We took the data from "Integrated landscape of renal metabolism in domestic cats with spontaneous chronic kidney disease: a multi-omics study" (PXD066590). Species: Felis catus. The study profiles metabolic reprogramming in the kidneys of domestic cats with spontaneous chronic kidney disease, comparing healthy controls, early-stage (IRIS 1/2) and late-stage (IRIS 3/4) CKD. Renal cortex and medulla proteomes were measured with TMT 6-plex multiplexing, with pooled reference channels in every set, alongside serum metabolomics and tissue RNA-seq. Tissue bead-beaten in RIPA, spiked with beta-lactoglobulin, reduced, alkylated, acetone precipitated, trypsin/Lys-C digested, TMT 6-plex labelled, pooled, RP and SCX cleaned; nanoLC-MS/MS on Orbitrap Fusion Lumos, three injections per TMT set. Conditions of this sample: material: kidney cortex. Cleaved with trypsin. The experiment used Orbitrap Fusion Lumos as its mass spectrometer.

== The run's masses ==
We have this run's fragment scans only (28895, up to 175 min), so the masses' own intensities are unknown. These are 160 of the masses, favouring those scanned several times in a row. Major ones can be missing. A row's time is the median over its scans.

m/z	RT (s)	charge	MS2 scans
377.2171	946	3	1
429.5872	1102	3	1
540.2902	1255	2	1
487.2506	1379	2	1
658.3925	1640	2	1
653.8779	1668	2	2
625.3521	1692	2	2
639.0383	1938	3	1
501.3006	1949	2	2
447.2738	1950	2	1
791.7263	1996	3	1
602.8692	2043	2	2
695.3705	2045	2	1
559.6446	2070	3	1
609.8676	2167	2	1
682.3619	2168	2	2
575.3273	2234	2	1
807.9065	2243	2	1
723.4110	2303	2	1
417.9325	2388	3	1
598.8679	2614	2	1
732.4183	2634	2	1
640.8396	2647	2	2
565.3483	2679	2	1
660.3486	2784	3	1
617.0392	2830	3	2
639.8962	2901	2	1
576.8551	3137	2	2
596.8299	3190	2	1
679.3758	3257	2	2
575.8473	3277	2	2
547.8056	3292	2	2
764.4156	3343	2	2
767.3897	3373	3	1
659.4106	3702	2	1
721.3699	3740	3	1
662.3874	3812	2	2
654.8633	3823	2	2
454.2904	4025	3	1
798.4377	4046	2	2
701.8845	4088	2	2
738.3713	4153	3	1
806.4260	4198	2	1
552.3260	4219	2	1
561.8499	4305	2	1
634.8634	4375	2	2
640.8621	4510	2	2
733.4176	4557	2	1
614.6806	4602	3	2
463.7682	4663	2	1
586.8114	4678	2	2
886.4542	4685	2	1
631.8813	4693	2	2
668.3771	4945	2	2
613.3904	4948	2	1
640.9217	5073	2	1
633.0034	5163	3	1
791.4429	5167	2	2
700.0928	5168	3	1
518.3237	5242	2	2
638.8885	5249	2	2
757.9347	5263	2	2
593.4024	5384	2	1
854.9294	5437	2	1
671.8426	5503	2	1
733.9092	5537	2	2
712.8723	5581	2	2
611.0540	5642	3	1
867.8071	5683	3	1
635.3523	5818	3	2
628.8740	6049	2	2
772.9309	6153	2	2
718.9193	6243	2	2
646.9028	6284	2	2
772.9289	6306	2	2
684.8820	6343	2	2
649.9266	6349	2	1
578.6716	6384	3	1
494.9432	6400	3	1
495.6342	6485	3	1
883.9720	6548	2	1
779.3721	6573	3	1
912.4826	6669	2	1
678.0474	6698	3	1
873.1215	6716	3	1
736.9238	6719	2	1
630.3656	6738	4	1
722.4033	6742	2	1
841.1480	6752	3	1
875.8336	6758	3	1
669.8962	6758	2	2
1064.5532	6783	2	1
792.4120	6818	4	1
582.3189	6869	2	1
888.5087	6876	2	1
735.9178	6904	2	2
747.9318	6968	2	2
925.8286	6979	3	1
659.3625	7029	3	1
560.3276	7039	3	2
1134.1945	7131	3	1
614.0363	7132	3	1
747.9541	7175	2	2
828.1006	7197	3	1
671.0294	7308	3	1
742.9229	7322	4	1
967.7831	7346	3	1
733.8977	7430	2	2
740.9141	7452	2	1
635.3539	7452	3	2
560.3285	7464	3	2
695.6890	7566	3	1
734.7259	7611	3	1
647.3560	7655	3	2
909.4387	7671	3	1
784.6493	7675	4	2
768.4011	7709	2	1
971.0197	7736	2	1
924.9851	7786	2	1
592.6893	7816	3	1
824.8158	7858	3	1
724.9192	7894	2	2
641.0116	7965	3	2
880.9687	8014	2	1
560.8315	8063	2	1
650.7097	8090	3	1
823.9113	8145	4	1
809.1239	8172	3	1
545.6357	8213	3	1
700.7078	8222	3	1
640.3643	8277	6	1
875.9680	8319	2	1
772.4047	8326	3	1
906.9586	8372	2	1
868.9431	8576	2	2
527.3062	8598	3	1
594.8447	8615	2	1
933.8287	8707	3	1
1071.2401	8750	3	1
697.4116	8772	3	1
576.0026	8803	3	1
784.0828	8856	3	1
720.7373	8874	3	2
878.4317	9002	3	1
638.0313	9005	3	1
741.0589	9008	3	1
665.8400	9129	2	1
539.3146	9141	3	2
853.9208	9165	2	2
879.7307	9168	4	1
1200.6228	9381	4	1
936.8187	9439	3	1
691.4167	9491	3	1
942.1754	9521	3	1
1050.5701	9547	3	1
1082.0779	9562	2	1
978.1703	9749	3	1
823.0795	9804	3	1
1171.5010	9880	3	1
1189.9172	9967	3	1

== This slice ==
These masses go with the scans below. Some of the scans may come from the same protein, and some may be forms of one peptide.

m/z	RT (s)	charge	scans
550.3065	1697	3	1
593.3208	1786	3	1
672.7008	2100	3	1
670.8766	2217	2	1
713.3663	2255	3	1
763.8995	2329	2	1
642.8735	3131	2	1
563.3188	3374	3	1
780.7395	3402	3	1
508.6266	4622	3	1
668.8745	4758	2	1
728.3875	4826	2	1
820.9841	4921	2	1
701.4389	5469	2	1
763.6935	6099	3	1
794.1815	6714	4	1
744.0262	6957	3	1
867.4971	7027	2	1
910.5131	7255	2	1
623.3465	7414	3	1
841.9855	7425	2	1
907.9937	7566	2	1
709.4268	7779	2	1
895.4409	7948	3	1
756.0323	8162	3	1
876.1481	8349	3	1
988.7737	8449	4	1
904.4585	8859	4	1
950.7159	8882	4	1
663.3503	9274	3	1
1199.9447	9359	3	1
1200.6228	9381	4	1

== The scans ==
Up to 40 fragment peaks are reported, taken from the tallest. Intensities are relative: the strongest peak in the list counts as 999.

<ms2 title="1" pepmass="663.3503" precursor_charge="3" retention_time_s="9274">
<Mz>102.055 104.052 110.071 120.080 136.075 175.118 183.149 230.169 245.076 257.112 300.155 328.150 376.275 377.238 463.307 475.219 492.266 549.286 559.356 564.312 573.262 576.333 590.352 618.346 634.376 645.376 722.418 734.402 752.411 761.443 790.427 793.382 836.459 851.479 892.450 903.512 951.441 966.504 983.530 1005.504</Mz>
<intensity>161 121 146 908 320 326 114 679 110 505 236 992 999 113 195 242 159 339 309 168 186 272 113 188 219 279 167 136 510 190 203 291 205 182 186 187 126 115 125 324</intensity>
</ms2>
Likeliest peptide: [+229.1629]-FDGIVEDFNYGTLLR
Reliability: 0.99
Close rivals: nothing close
Assignments:
  102.055 imm E
  120.080 imm F
  136.075 imm Y
  175.118 y1+
  230.169 tag ion
  377.238 b1+
  492.266 b2+
  549.286 b3+
  559.356 y5+
  722.418 y6+
  761.443 b5+
  836.459 y7+
  966.504 y8-NH3+
  983.530 y8+
  1005.504 b7+

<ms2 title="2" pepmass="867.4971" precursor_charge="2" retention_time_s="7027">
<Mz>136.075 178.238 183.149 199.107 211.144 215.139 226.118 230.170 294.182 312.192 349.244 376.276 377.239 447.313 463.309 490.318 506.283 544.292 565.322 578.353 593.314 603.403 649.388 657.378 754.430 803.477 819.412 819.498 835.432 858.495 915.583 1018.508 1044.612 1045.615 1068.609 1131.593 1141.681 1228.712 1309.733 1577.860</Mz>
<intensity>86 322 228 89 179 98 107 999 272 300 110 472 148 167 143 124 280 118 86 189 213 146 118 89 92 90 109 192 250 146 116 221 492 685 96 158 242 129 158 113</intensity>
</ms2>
Likeliest peptide: [+229.1629]-FESPEAQLLNK[+229.1629]
Reliability: 0.99
Close rivals: nothing close
Assignments:
  230.170 tag ion
  349.244 a1+
  376.276 y1+
  377.239 b1+
  490.318 y2+
  506.283 b2+
  565.322 a3+
  593.314 b3+
  603.403 y3+
  819.412 b5+
  858.495 precursor-H2O++
  915.583 y6+
  1018.508 b7+
  1131.593 b8+
  1141.681 y8+
  1228.712 y9+

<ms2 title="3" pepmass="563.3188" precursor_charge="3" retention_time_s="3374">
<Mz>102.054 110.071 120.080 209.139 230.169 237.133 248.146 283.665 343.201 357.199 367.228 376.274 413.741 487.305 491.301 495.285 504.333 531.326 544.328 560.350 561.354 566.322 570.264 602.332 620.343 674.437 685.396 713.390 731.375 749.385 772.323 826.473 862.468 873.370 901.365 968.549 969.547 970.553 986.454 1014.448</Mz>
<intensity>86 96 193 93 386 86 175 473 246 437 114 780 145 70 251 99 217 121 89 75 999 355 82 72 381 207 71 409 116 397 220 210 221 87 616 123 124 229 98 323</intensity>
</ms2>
Likeliest peptide: [+229.1629]-HQAFLLEEDK[+229.1629]
Reliability: 0.99
Close rivals: nothing close
Assignments:
  102.054 imm E
  110.071 imm H
  120.080 imm F
  230.169 tag ion
  248.146 b2++
  283.665 b3++
  357.199 b4++
  367.228 b1+
  376.274 y1+
  413.741 b5++
  491.301 y2+
  495.285 b2+
  566.322 b3+
  602.332 y3-H2O+
  620.343 y3+
  685.396 a4+
  713.390 b4+
  731.375 y4-H2O+
  749.385 y4+
  826.473 b5+
  862.468 y5+

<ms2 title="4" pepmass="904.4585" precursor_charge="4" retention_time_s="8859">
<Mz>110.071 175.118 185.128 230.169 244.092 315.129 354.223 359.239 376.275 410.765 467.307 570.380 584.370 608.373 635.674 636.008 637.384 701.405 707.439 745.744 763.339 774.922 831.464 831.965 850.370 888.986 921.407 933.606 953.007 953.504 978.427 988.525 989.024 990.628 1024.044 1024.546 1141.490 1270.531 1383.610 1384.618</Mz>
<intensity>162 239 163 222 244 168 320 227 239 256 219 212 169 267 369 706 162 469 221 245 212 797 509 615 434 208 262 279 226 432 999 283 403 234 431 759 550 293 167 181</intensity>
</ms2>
Likeliest peptide: [+229.1629]-VLGAHILGPGAGEM[+15.9949]INEAALALEYGASC[+57.0215]EDIAR selected as M+1
Reliability: 0.45
Close rivals: [+229.1629]-VLGAHILGPGAGEM[+15.9949]IN[+0.9840]EAALALEYGASC[+57.0215]EDIAR, 0.45
Assignments (top candidate):
  110.071 imm H
  175.118 y1+
  185.128 internal AL
  230.169 tag ion
  244.092 internal NE
  315.129 internal NEA
  354.223 b5++
  359.239 y3+
  410.765 b6++
  467.307 b7++
  570.380 b4+
  608.373 b11++
  701.405 b13++
  707.439 b5+
  763.339 y6+
  774.922 b14++
  831.464 b15++
  831.965 b15++ isotope
  850.370 y7+
  921.407 y8+
  933.606 b7+
  953.007 b17++
  953.504 b17++ isotope
  978.427 y9+
  988.525 b18++
  989.024 b18++ isotope
  990.628 b8+
  1024.044 b19++
  1024.546 b19++ isotope
  1141.490 y10+
  1270.531 y11+
  1383.610 y12+
  1384.618 y12+ isotope

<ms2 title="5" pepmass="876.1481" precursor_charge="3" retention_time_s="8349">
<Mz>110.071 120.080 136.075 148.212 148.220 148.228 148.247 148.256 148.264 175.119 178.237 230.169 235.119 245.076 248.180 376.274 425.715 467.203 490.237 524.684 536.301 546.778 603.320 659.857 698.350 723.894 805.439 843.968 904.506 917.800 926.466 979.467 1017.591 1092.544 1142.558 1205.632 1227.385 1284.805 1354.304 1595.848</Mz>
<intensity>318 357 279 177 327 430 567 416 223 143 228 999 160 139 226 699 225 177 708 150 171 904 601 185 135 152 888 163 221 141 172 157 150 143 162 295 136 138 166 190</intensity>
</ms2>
Likeliest peptide: [+229.1629]-AHPAEDEILIQYLVPATC[+57.0215]K[+229.1629]
Reliability: 0.99
Close rivals: nothing close
Assignments:
  110.071 imm H
  136.075 imm Y
  230.169 tag ion
  235.119 internal HP
  245.076 internal ED
  376.274 y1+
  425.715 b6++
  490.237 b7++
  536.301 y2+
  546.778 b8++
  603.320 b9++
  659.857 b10++
  723.894 b11++
  805.439 y5+
  904.506 y6+
  979.467 b7+
  1017.591 y7+
  1092.544 b8+
  1205.632 b9+

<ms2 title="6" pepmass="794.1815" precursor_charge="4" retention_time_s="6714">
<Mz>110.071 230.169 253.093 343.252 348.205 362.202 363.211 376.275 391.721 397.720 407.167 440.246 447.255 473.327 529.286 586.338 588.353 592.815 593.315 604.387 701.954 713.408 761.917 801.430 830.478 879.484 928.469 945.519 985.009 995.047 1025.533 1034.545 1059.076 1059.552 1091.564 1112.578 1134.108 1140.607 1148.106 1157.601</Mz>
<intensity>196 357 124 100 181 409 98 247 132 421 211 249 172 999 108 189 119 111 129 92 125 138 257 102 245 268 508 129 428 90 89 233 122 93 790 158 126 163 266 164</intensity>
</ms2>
Likeliest peptide: [+229.1629]-LDAGHAVYQ[+0.9840]VSEAEK[+229.1629]DAVPEEVK[+229.1629] selected as M+1
Reliability: 0.80
Close rivals: [+229.1629]-LDAGHAVYQVSEAEK[+229.1629]DAVPEEVK[+229.1629] selected as M+2, 0.05
Assignments (top candidate):
  110.071 imm H
  230.169 tag ion
  343.252 b1+
  362.202 b5++
  376.275 y1+
  397.720 b6++
  447.255 b7++
  586.338 b4+
  593.315 b9++
  604.387 y3+
  830.478 y5+
  1059.076 y15++
  1140.607 y16++

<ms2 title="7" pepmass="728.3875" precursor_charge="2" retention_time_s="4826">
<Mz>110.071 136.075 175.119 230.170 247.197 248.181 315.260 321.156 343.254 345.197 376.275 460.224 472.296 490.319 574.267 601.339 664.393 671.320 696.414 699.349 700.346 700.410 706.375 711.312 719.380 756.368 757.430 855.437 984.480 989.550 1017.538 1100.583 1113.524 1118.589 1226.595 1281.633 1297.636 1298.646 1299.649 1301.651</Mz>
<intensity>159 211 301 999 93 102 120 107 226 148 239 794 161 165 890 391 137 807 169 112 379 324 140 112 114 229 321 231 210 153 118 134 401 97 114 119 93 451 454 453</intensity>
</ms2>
Likeliest peptide: [+229.1629]-LEEVGPYTYR
Reliability: 0.99
Close rivals: nothing close
Assignments:
  136.075 imm Y
  175.119 y1+
  230.170 tag ion
  315.260 a1+
  321.156 y2-NH3+
  343.254 b1+
  472.296 b2+
  601.339 b3+
  699.349 y5+
  700.410 b4+
  719.380 precursor-H2O++
  756.368 y6+
  757.430 b5+
  855.437 y7+
  984.480 y8+
  989.550 a7+
  1017.538 b7+
  1100.583 b8-H2O+
  1113.524 y9+
  1118.589 b8+

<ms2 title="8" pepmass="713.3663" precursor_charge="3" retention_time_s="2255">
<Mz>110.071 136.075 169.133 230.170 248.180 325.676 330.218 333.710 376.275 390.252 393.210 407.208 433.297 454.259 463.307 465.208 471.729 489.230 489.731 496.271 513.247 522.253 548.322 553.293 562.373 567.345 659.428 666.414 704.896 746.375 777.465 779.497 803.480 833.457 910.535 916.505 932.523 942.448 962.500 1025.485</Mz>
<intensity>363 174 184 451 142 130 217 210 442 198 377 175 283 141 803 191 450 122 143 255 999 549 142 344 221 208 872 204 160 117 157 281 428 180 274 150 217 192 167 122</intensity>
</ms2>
Likeliest peptide: [+229.1629]-EHGPYETYEGSPVSK[+229.1629]
Reliability: 0.99
Close rivals: nothing close
Assignments:
  110.071 imm H
  136.075 imm Y
  230.170 tag ion
  325.676 b4++
  330.218 y4++
  376.275 y1+
  407.208 b5++
  463.307 y2+
  471.729 b6++
  496.271 b2+
  513.247 b7-H2O++
  522.253 b7++
  553.293 b3+
  562.373 y3+
  659.428 y4+
  803.480 y6+
  932.523 y7+
  942.448 b6+
  1025.485 b7-H2O+

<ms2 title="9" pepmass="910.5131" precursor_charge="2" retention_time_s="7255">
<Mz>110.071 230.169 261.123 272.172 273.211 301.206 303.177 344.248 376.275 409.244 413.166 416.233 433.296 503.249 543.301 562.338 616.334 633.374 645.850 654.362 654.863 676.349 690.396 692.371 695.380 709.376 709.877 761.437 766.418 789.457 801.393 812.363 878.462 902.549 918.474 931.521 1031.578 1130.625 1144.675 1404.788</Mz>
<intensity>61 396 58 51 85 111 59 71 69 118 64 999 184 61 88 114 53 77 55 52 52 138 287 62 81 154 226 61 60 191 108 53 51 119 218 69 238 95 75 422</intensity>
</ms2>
Likeliest peptide: [+229.1629]-ADPYIEIVGAEGK[+229.1629]
Reliability: 0.99
Close rivals: nothing close
Assignments:
  230.169 tag ion
  261.123 internal PY
  273.211 a1+
  301.206 b1+
  376.275 y1+
  416.233 b2+
  433.296 y2+
  503.249 internal PYIE
  562.338 y3+
  616.334 internal PYIEI
  633.374 y4+
  676.349 b4+
  690.396 y5+
  902.549 y7+
  918.474 b6+
  1130.625 b8+
  1144.675 y9+
  1404.788 y11+

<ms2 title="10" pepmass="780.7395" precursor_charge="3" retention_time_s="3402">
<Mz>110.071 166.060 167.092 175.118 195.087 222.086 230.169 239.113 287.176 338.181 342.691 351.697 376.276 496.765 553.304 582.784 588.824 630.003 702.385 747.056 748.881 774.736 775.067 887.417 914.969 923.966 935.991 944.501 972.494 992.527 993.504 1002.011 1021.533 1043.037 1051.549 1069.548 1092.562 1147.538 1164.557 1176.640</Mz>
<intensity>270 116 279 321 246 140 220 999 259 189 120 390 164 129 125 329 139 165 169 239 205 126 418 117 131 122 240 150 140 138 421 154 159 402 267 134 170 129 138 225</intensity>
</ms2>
Likeliest peptide: THVDALRAQLAPYSDELRER
Reliability: 0.90
Close rivals: nothing close
Assignments:
  110.071 imm H
  175.118 y1+
  239.113 b2+
  287.176 y4++
  338.181 b3+
  342.691 y5-H2O++
  351.697 y5++
  496.765 b9++
  553.304 b10++
  582.784 y9++
  588.824 b11++
  702.385 y5+
  747.056 y19+++
  774.736 precursor-H2O+++
  775.067 precursor-NH3+++
  887.417 y7-NH3+
  935.991 y16-NH3++
  944.501 y16++
  992.527 b9+
  993.504 y17-NH3++
  1002.011 y17++
  1043.037 y18-NH3++
  1051.549 y18++
  1147.538 y9-NH3+
  1164.557 y9+
  1176.640 b11+

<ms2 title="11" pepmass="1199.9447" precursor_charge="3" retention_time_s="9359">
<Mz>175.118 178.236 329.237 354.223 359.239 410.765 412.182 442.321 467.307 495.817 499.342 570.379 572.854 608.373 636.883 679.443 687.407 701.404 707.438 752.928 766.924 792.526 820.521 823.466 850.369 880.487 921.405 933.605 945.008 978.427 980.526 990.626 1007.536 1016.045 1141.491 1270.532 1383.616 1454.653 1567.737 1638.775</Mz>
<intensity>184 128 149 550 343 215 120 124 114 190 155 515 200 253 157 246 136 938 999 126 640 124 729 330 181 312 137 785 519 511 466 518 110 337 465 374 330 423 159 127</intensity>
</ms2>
Likeliest peptide: [+229.1629]-VLGAHILGPGAGEMINEAALALEYGASC[+57.0215]EDIAR
Reliability: 0.99
Close rivals: nothing close
Assignments:
  175.118 y1+
  329.237 b1+
  354.223 b5++
  359.239 y3+
  410.765 b6++
  412.182 internal PGAGE
  442.321 b2+
  467.307 b7++
  495.817 b8++
  499.342 b3+
  570.379 b4+
  572.854 b10++
  608.373 b11++
  636.883 b12++
  679.443 a5+
  701.404 b13++
  707.438 b5+
  766.924 b14++
  792.526 a6+
  820.521 b6+
  823.466 b15++
  850.369 y7+
  880.487 b16++
  921.405 y8+
  933.605 b7+
  945.008 b17++
  978.427 y9+
  980.526 b18++
  990.626 b8+
  1007.536 b19-NH3++
  1016.045 b19++
  1141.491 y10+
  1270.532 y11+
  1383.616 y12+
  1454.653 y13+
  1567.737 y14+
  1638.775 y15+

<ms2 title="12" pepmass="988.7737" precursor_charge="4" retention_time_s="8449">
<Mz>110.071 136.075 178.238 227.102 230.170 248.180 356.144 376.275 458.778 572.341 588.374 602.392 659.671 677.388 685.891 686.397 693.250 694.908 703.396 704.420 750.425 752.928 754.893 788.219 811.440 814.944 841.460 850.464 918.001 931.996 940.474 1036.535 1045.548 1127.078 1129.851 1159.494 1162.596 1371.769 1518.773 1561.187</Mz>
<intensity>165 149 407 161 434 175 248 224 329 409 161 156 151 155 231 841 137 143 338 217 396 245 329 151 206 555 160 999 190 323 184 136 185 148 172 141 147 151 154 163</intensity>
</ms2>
Likeliest peptide: [+229.1629]-K[+229.1629]DVDVQIDQEAYLPEEIAGGVEIYN[+0.9840]GDRK[+229.1629]
Reliability: 0.85
Close rivals: nothing close
Assignments:
  136.075 imm Y
  227.102 internal PE
  230.170 tag ion
  356.144 internal PEE
  376.275 y1+
  458.778 b4++
  572.341 b6++
  659.671 y16+++
  677.388 b8-H2O++
  686.397 b8++
  704.420 y4+
  750.425 b9++
  754.893 y12++
  811.440 y13++
  814.944 b10++
  841.460 b11-H2O++
  850.464 b11++
  931.996 b12++
  940.474 y15++
  1036.535 y17-H2O++
  1045.548 y17++
  1127.078 y18++
  1162.596 y19++
  1371.769 b8+
  1518.773 y25++

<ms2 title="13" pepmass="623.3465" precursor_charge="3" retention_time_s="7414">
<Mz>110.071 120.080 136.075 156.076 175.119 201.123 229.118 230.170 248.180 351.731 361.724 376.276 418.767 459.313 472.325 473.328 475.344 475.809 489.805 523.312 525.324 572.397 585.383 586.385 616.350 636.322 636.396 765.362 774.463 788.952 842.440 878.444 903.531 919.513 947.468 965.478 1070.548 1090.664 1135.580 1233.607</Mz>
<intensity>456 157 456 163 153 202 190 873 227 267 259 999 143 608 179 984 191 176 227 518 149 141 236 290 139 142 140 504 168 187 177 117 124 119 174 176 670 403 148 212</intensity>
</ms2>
Likeliest peptide: [+229.1629]-DAGYEISLGLM[+15.9949]PK[+229.1629]
Reliability: 0.99
Close rivals: nothing close
Assignments:
  136.075 imm Y
  230.170 tag ion
  376.276 y1+
  473.328 y2+
  636.322 b4+
  765.362 b5+
  878.444 b6+
  947.468 b7-H2O+
  965.478 b7+
  1135.580 b9+

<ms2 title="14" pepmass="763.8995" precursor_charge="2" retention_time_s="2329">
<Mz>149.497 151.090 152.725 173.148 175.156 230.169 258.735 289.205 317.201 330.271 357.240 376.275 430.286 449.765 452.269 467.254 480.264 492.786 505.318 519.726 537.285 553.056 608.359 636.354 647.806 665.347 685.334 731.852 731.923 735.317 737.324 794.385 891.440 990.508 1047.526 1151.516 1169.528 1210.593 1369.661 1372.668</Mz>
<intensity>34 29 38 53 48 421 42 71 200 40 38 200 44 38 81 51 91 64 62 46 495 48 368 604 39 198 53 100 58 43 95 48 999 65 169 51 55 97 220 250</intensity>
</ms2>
Likeliest peptide: [+229.1629]-SYGVPEC[+57.0215]EK[+229.1629]
Reliability: 0.99
Close rivals: nothing close
Assignments:
  230.169 tag ion
  289.205 a1+
  317.201 b1+
  376.275 y1+
  452.269 a2+
  480.264 b2+
  505.318 y2+
  537.285 b3+
  608.359 a4+
  636.354 b4+
  665.347 y3+
  794.385 y4+
  891.440 y5+
  990.508 y6+
  1047.526 y7+
  1151.516 b8+
  1210.593 y8+

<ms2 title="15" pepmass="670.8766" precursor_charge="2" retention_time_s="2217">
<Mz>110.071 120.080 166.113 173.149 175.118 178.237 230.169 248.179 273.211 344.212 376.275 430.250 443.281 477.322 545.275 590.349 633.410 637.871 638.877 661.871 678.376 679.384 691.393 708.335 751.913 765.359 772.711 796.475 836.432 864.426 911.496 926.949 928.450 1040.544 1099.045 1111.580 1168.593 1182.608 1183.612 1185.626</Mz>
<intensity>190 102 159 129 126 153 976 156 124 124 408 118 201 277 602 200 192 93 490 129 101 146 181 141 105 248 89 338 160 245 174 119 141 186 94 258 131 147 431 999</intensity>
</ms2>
Likeliest peptide: [+229.1629]-AEDYGVTK[+229.1629]
Reliability: 0.99
Close rivals: nothing close
Assignments:
  230.169 tag ion
  273.211 a1+
  376.275 y1+
  430.250 b2+
  477.322 y2+
  545.275 b3+
  633.410 y4+
  661.871 precursor-H2O++
  708.335 b4+
  765.359 b5+
  796.475 y5+
  836.432 a6+
  864.426 b6+
  911.496 y6+
  1040.544 y7+

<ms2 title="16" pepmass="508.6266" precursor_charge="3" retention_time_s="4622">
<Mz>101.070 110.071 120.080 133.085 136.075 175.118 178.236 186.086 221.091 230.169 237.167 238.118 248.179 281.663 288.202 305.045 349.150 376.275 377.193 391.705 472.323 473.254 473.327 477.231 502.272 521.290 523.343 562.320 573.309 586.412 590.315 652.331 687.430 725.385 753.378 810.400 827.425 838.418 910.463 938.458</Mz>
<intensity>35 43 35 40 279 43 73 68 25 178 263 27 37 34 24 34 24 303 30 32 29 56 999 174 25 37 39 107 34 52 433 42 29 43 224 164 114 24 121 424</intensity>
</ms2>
Likeliest peptide: [+229.1629]-SC[+57.0215]LYGQLPK[+229.1629]
Reliability: 0.99
Close rivals: nothing close
Assignments:
  101.070 imm Q
  136.075 imm Y
  186.086 internal GQ
  221.091 internal YG
  230.169 tag ion
  237.167 y2++
  349.150 internal YGQ
  376.275 y1+
  473.327 y2+
  477.231 b2+
  562.320 a3+
  586.412 y3+
  590.315 b3+
  725.385 a4+
  753.378 b4+
  810.400 b5+
  910.463 a6+
  938.458 b6+

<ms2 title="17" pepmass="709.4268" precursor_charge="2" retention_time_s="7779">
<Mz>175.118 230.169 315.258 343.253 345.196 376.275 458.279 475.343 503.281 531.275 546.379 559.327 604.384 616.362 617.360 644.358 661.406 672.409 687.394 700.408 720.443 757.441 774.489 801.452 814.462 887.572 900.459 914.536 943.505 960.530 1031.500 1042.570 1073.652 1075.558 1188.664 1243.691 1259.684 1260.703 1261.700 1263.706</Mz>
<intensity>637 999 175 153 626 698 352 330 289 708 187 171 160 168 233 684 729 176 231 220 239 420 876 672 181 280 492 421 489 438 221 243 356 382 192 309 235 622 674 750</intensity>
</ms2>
Likeliest peptide: [+229.1629]-DWILGEVK[+229.1629]
Reliability: 0.99
Close rivals: nothing close
Assignments:
  230.169 tag ion
  345.196 b1+
  376.275 y1+
  475.343 y2+
  503.281 a2+
  531.275 b2+
  604.384 y3+
  616.362 a3+
  644.358 b3+
  661.406 y4+
  757.441 b4+
  774.489 y5+
  814.462 b5+
  887.572 y6+
  943.505 b6+
  1042.570 b7+
  1073.652 y7+

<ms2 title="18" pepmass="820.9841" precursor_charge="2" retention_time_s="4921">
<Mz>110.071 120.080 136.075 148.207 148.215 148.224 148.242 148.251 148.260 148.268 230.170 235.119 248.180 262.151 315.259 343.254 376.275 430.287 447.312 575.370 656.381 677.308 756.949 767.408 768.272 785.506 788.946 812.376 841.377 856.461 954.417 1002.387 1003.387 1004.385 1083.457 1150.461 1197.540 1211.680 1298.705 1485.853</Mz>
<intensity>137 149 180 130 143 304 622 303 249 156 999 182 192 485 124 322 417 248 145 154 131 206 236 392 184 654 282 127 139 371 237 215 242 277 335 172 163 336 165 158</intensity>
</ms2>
Likeliest peptide: [+229.1629]-LSPEAEPLGAAK[+229.1629]
Reliability: 0.99
Close rivals: nothing close
Assignments:
  230.170 tag ion
  315.259 a1+
  343.254 b1+
  376.275 y1+
  430.287 b2+
  447.312 y2+
  575.370 y4+
  656.381 b4+
  785.506 y6+
  856.461 b6+
  1211.680 y10+
  1298.705 y11+

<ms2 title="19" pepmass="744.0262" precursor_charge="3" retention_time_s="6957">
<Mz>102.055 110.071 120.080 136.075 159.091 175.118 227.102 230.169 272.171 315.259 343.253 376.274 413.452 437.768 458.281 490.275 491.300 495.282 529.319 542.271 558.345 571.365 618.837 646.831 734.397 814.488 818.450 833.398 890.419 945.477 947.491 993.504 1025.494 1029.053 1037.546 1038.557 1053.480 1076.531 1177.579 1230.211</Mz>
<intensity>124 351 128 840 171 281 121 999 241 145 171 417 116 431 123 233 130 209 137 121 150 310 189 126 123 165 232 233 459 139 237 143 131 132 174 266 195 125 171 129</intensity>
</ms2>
Likeliest peptide: [+229.1629]-LDC[+57.0215]SQGYTEENTIFAPR
Reliability: 0.99
Close rivals: nothing close
Assignments:
  102.055 imm E
  120.080 imm F
  136.075 imm Y
  175.118 y1+
  230.169 tag ion
  272.171 y2+
  315.259 a1+
  343.253 b1+
  458.281 b2+
  490.275 y4+
  818.450 y7+
  833.398 b5+
  890.419 b6+
  947.491 y8+
  1025.494 a7+
  1053.480 b7+
  1076.531 y9+
  1177.579 y10+

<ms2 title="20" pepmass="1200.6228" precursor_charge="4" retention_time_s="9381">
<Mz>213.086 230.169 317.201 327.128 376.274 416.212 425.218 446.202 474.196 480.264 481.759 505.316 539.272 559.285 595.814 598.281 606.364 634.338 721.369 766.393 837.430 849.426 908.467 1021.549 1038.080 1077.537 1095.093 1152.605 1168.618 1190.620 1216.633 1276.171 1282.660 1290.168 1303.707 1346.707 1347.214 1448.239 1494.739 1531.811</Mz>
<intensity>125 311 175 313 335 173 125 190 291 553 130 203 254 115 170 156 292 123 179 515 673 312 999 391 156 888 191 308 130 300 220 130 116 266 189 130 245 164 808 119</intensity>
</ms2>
Likeliest peptide: [+229.1629]-SYPGSQLDILIDQGK[+229.1629]DDQFLSDGQLLPDNFIAAC[+57.0215]TEK[+229.1629]
Reliability: 0.99
Close rivals: nothing close
Assignments:
  213.086 internal PD
  230.169 tag ion
  317.201 b1+
  327.128 internal PDN
  376.274 y1+
  474.196 internal PDNF
  480.264 b2+
  505.316 y2+
  598.281 internal PGSQLD
  606.364 y3+
  634.338 b4+
  721.369 b5+
  766.393 y4+
  837.430 y5+
  849.426 b6+
  908.467 y6+
  1021.549 y7+
  1077.537 b8+
  1095.093 b16++
  1152.605 b17++
  1168.618 y8+
  1190.620 b9+
  1216.633 b18++
  1282.660 y9+
  1290.168 b19++
  1303.707 b10+
  1346.707 b20++
  1347.214 b20++ isotope
  1494.739 y11+
  1531.811 b12+

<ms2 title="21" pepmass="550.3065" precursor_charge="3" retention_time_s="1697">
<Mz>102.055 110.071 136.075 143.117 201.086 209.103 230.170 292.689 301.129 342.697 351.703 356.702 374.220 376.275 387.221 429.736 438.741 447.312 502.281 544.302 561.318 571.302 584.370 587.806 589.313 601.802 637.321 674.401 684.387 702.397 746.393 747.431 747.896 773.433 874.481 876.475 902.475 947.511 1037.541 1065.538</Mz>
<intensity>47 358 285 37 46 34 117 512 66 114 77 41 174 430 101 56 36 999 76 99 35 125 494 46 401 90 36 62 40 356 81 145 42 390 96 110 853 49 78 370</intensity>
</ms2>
Likeliest peptide: [+229.1629]-SGGASLAEYHAK[+229.1629]
Reliability: 0.99
Close rivals: nothing close
Assignments:
  102.055 imm E
  110.071 imm H
  136.075 imm Y
  201.086 internal AE
  209.103 internal HA
  230.170 tag ion
  292.689 y3++
  301.129 internal YH
  374.220 b2+
  376.275 y1+
  429.736 y5-H2O++
  438.741 y5++
  447.312 y2+
  502.281 b4+
  544.302 precursor-H2O+++
  561.318 a5+
  571.302 b5-H2O+
  584.370 y3+
  589.313 b5+
  601.802 b10++
  637.321 b11++
  674.401 a6+
  684.387 b6-H2O+
  702.397 b6+
  747.431 y4+
  773.433 b7+
  874.481 a8+
  876.475 y5+
  902.475 b8+
  947.511 y6+
  1037.541 a9+
  1065.538 b9+

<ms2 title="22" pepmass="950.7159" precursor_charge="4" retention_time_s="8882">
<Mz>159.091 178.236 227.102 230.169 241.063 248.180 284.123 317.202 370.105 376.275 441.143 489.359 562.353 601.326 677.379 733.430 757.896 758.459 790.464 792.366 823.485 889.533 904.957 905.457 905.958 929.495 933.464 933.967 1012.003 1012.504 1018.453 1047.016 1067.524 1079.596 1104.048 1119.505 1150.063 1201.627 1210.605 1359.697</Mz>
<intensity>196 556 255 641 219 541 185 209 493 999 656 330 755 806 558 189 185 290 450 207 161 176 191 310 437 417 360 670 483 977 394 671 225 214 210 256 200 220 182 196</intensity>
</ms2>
Likeliest peptide: [+229.1629]-SEPDK[+229.1629]ADPFSFEGPEIVDC[+57.0215]DGC[+57.0215]VIDWK[+229.1629]
Reliability: 0.90
Close rivals: nothing close
Assignments:
  159.091 imm W
  230.169 tag ion
  284.123 internal ADP
  317.202 b1+
  376.275 y1+
  562.353 y2+
  601.326 b7++
  677.379 y3+
  757.896 b10-H2O++
  790.464 y4+
  889.533 y5+
  904.957 b12++
  905.457 b12++ isotope
  905.958 b12++ 2nd isotope
  933.464 b13++
  933.967 b13++ isotope

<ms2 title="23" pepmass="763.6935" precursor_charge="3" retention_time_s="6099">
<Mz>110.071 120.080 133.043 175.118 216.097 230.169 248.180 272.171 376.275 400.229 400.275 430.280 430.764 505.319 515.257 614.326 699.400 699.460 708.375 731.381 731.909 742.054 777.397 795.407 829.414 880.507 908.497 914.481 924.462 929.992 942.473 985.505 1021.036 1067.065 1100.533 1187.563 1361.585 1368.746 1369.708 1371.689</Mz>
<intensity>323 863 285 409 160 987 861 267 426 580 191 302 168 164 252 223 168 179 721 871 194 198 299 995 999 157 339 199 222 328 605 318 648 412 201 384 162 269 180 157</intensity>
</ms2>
Likeliest peptide: [+229.1629]-VTYDSFC[+57.0215]SN[+0.9840]GVSQVDQPR
Reliability: 0.99
Close rivals: nothing close
Assignments:
  120.080 imm F
  133.043 imm C(cam)
  175.118 y1+
  216.097 internal SQ
  230.169 tag ion
  272.171 y2+
  400.229 y3+
  515.257 y4+
  614.326 y5+
  708.375 b4+
  777.397 b5-H2O+
  795.407 b5+
  829.414 y7+
  914.481 a6+
  924.462 b6-H2O+
  942.473 b6+
  985.505 y9+
  1100.533 y10+
  1187.563 y11+
  1361.585 b10+

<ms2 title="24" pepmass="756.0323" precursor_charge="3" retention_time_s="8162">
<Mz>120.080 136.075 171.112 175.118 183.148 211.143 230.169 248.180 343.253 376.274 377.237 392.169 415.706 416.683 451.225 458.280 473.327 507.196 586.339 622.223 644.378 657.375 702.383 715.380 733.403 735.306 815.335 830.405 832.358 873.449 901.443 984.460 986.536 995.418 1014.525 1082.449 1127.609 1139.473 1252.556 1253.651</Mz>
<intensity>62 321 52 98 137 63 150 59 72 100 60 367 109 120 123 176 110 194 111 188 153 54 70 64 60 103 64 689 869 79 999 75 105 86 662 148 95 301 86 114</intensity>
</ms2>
Likeliest peptide: [+229.1629]-LDQEDALLGSYPIDDGC[+57.0215]R
Reliability: 0.99
Close rivals: nothing close
Assignments:
  136.075 imm Y
  171.112 internal LG
  175.118 y1+
  183.148 internal PI-CO
  211.143 internal PI
  230.169 tag ion
  343.253 b1+
  392.169 y3+
  416.683 y7++
  458.280 b2+
  507.196 y4+
  586.339 b3+
  622.223 y5+
  715.380 b4+
  735.306 y6+
  815.335 y7-NH3+
  830.405 b5+
  832.358 y7+
  873.449 a6+
  901.443 b6+
  986.536 a7+
  995.418 y8+
  1014.525 b7+
  1082.449 y9+
  1127.609 b8+
  1139.473 y10+
  1252.556 y11+
  1253.651 b10-H2O+

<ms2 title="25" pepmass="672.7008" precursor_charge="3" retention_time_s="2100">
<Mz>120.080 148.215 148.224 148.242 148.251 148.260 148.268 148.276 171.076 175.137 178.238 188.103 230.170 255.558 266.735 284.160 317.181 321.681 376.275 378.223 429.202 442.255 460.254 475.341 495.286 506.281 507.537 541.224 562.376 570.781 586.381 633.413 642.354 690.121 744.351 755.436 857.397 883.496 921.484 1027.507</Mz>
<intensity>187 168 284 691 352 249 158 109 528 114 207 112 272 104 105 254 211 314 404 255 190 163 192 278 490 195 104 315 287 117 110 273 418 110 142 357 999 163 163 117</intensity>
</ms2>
Likeliest peptide: [+229.1629]-QHFLQQNEEASVK[+229.1629]
Reliability: 0.99
Close rivals: nothing close
Assignments:
  120.080 imm F
  230.170 tag ion
  321.681 b3++
  376.275 y1+
  378.223 b4++
  442.255 b5++
  475.341 y2+
  495.286 b2+
  506.281 b6++
  562.376 y3+
  633.413 y4+
  642.354 b3+
  755.436 b4+
  883.496 b5+

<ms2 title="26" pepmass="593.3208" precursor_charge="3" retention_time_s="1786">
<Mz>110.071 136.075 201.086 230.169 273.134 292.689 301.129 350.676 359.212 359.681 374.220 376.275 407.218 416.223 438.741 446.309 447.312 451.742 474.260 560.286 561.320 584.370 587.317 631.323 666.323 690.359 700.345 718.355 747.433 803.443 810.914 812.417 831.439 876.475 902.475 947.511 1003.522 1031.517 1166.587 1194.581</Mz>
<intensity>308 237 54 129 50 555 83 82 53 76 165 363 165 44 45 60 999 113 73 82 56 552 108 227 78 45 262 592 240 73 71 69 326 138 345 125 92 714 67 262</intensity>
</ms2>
Against scan 21, the neutral mass is about 129.04 Da heavier. The peaks in common include that scan's y1+, y2+, y3+, y3++, y4+, y5+, y5++ and y6+. Moved by the same mass: scan 21's b4+ to 631.323 (b5+ here), b5+ to 718.355 (b6+ here), b6+ to 831.439 (b7+ here), b7+ to 902.475 (b8+ here), b8+ to 1031.517 (b9+ here).
Likeliest peptide: [+229.1629]-ESGGASLAEYHAK[+229.1629]
Reliability: 0.99
Close rivals: nothing close
Assignments:
  110.071 imm H
  136.075 imm Y
  201.086 internal AE
  230.169 tag ion
  273.134 internal YH-CO
  292.689 y3++
  301.129 internal YH
  359.212 b1+
  374.220 y4++
  376.275 y1+
  438.741 y5++
  447.312 y2+
  474.260 y6++
  560.286 b4+
  584.370 y3+
  587.317 precursor-H2O+++
  631.323 b5+
  666.323 b11++
  690.359 a6+
  700.345 b6-H2O+
  718.355 b6+
  747.433 y4+
  803.443 a7+
  831.439 b7+
  876.475 y5+
  902.475 b8+
  947.511 y6+
  1003.522 a9+
  1031.517 b9+
  1166.587 a10+
  1194.581 b10+

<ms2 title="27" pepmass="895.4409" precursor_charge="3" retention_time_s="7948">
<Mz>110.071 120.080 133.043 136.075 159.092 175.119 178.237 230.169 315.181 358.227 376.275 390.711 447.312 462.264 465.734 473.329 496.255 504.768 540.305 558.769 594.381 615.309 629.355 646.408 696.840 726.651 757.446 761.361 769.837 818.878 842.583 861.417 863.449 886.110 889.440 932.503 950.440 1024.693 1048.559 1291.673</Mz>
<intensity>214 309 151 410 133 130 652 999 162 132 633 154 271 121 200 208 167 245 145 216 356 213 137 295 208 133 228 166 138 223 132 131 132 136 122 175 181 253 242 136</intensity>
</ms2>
Likeliest peptide: [+229.1629]-RQDWDGELYEN[+0.9840]GSFYFAK[+229.1629]
Reliability: 0.40
Close rivals: nothing close
Assignments:
  120.080 imm F
  136.075 imm Y
  159.092 imm W
  230.169 tag ion
  315.181 b3++
  376.275 y1+
  447.312 y2+
  465.734 b5++
  558.769 b7++
  594.381 y3+
  615.309 b8++
  629.355 b3+
  696.840 b9++
  757.446 y4+
  761.361 b10++
  818.878 b11++
  889.440 precursor-H2O+++
  1048.559 y7+

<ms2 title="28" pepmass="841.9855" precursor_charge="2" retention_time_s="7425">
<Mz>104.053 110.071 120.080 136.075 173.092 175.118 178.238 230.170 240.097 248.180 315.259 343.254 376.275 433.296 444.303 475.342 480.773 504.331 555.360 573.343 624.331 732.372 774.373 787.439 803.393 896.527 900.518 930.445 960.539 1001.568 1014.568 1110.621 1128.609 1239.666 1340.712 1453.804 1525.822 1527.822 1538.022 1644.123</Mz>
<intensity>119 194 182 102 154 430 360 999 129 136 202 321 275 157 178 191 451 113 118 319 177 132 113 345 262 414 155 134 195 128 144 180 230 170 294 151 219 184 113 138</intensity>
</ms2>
Likeliest peptide: [+229.1629]-LTEVDLNNPIAVR
Reliability: 0.99
Close rivals: nothing close
Assignments:
  175.118 y1+
  230.170 tag ion
  315.259 a1+
  343.254 b1+
  444.303 b2+
  555.360 y5+
  573.343 b3+
  787.439 b5+
  896.527 y8+
  900.518 b6+
  1014.568 b7+
  1110.621 y10+
  1128.609 b8+
  1239.666 y11+
  1340.712 y12+

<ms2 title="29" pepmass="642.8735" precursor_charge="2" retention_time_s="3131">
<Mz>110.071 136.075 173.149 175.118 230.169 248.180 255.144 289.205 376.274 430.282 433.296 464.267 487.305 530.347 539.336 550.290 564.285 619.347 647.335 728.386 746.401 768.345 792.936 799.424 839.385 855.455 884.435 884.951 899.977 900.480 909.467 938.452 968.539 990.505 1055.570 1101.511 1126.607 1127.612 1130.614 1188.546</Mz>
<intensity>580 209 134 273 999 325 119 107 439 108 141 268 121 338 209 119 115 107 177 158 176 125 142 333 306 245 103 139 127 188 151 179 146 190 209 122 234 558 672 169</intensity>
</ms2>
Likeliest peptide: [+229.1629]-SLGC[+57.0215]VYK[+229.1629]
Reliability: 0.99
Close rivals: nothing close
Assignments:
  136.075 imm Y
  230.169 tag ion
  289.205 a1+
  376.274 y1+
  430.282 b2+
  487.305 b3+
  539.336 y2+
  619.347 a4+
  647.335 b4+
  728.386 b5-H2O+
  746.401 b5+
  855.455 y5+
  909.467 b6+
  968.539 y6+

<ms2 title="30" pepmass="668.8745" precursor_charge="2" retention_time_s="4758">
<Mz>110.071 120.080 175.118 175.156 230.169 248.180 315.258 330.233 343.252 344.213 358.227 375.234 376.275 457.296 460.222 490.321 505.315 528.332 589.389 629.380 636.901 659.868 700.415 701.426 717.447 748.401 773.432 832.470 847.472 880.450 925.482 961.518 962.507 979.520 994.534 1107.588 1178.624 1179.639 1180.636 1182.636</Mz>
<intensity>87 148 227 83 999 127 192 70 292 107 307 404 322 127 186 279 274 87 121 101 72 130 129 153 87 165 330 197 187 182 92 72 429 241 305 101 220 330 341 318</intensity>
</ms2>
Likeliest peptide: [+229.1629]-QVATAFDLSR
Reliability: 0.99
Close rivals: nothing close
Assignments:
  120.080 imm F
  175.118 y1+
  230.169 tag ion
  330.233 a1+
  358.227 b1+
  375.234 y3+
  457.296 b2+
  528.332 b3+
  629.380 b4+
  659.868 precursor-H2O++
  700.415 b5+
  880.450 y8+
  962.507 b7+
  979.520 y9+

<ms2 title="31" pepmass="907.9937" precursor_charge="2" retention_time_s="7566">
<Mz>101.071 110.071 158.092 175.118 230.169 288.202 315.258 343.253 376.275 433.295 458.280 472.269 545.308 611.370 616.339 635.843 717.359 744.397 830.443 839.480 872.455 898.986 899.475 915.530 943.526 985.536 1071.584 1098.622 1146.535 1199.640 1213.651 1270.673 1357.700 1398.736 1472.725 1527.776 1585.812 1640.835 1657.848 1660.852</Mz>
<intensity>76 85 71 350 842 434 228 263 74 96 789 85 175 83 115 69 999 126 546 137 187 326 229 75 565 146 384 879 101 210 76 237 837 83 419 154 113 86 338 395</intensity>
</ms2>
Likeliest peptide: [+229.1629]-LDSGDLLQQAQEIR
Reliability: 0.99
Close rivals: nothing close
Assignments:
  101.071 imm Q
  158.092 y1-NH3+
  175.118 y1+
  230.169 tag ion
  288.202 y2+
  315.258 a1+
  343.253 b1+
  458.280 b2+
  545.308 b3+
  616.339 y5+
  635.843 y11++
  717.359 b5+
  744.397 y6+
  830.443 b6+
  872.455 y7+
  898.986 precursor-H2O++
  899.475 precursor-NH3++
  915.530 a7+
  943.526 b7+
  985.536 y8+
  1071.584 b8+
  1098.622 y9+
  1199.640 b9+
  1213.651 y10+
  1270.673 b10+
  1357.700 y12+
  1398.736 b11+
  1472.725 y13+
  1527.776 b12+

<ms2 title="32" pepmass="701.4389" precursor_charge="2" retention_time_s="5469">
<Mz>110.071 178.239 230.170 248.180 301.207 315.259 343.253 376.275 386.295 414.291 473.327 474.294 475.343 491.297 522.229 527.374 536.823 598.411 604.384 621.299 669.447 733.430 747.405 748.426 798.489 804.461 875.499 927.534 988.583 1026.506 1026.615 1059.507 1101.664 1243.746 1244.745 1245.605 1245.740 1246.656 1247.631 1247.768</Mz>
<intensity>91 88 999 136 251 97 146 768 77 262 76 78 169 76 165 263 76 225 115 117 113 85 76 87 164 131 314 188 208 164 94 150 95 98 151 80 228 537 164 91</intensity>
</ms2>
Likeliest peptide: [+229.1629]-ALLAAEEVK[+229.1629]
Reliability: 0.99
Close rivals: nothing close
Assignments:
  230.170 tag ion
  301.207 b1+
  376.275 y1+
  386.295 a2+
  414.291 b2+
  475.343 y2+
  527.374 b3+
  598.411 b4+
  604.384 y3+
  669.447 b5+
  733.430 y4+
  798.489 b6+
  804.461 y5+
  875.499 y6+
  927.534 b7+
  988.583 y7+
  1101.664 y8+

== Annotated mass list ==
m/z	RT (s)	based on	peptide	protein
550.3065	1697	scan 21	[+229.1629]-SGGASLAEYHAK[+229.1629]	APOA1
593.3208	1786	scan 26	[+229.1629]-ESGGASLAEYHAK[+229.1629]	APOA1
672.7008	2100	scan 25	[+229.1629]-QHFLQQNEEASVK[+229.1629]	GBP6
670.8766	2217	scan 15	[+229.1629]-AEDYGVTK[+229.1629]	TAGLN
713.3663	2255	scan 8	[+229.1629]-EHGPYETYEGSPVSK[+229.1629]	RRM1
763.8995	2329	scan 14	[+229.1629]-SYGVPEC[+57.0215]EK[+229.1629]	ANPEP
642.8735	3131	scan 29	[+229.1629]-SLGC[+57.0215]VYK[+229.1629]	NAPRT
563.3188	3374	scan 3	[+229.1629]-HQAFLLEEDK[+229.1629]	VWA5A
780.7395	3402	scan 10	THVDALRAQLAPYSDELRER	APOA1
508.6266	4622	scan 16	[+229.1629]-SC[+57.0215]LYGQLPK[+229.1629]	GSTP1
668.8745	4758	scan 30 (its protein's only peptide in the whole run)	[+229.1629]-QVATAFDLSR	ASMTL (rests on one peptide)
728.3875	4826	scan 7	[+229.1629]-LEEVGPYTYR	SCARB2
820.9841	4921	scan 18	[+229.1629]-LSPEAEPLGAAK[+229.1629]	TEX264
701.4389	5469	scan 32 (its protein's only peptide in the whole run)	[+229.1629]-ALLAAEEVK[+229.1629]	MIA3 (rests on one peptide)
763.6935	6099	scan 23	[+229.1629]-VTYDSFC[+57.0215]SN[+0.9840]GVSQVDQPR	ITGB2
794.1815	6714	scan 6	[+229.1629]-LDAGHAVYQ[+0.9840]VSEAEK[+229.1629]DAVPEEVK[+229.1629] selected as M+1 (uncertain)	VWA8
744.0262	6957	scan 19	[+229.1629]-LDC[+57.0215]SQGYTEENTIFAPR	PBDC1
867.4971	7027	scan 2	[+229.1629]-FESPEAQLLNK[+229.1629]	RRM1
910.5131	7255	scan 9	[+229.1629]-ADPYIEIVGAEGK[+229.1629]	SAMHD1
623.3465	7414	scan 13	[+229.1629]-DAGYEISLGLM[+15.9949]PK[+229.1629]	AASS
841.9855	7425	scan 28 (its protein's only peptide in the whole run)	[+229.1629]-LTEVDLNNPIAVR	NAALAD2 (rests on one peptide)
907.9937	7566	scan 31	[+229.1629]-LDSGDLLQQAQEIR	NAPRT
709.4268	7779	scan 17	[+229.1629]-DWILGEVK[+229.1629]	NDUFV1
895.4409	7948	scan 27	[+229.1629]-RQDWDGELYEN[+0.9840]GSFYFAK[+229.1629] (only a guess)	CMAS, if the peptide is right
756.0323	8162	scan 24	[+229.1629]-LDQEDALLGSYPIDDGC[+57.0215]R	TBCB
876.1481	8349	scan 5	[+229.1629]-AHPAEDEILIQYLVPATC[+57.0215]K[+229.1629]	HTT
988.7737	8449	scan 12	[+229.1629]-K[+229.1629]DVDVQIDQEAYLPEEIAGGVEIYN[+0.9840]GDRK[+229.1629]	ATP6V1E1
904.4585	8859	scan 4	[+229.1629]-VLGAHILGPGAGEM[+15.9949]INEAALALEYGASC[+57.0215]EDIAR selected as M+1 (uncertain)	DLD
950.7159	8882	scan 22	[+229.1629]-SEPDK[+229.1629]ADPFSFEGPEIVDC[+57.0215]DGC[+57.0215]VIDWK[+229.1629]	NAP1L4
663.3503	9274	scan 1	[+229.1629]-FDGIVEDFNYGTLLR	PBDC1
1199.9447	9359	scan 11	[+229.1629]-VLGAHILGPGAGEMINEAALALEYGASC[+57.0215]EDIAR	DLD
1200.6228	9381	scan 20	[+229.1629]-SYPGSQLDILIDQGK[+229.1629]DDQFLSDGQLLPDNFIAAC[+57.0215]TEK[+229.1629]	ESD

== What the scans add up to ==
- Scans 1 and 19: 2 peptides of Polysaccharide biosynthesis domain-containing protein (PBDC1, A0ABI7VRZ0). These scans cover residues 136-167 of its 247 residues.
- Scans 2 and 8: 2 peptides of Ribonucleoside-diphosphate reductase (RRM1, A0ABI7ZNT6). These scans cover residues 519-529 and 549-563 of its 818 residues.
- Scans 10, 21 and 26: 3 peptides of Apolipoprotein A-I (APOA1, A0ABI7YH13). These scans cover residues 227-246 and 256-268 of its 316 residues.
- Scans 29 and 31: 2 peptides of Nicotinate phosphoribosyltransferase (NAPRT, A0ABI7VUL0). These scans cover residues 319-332 and 390-396 of its 538 residues.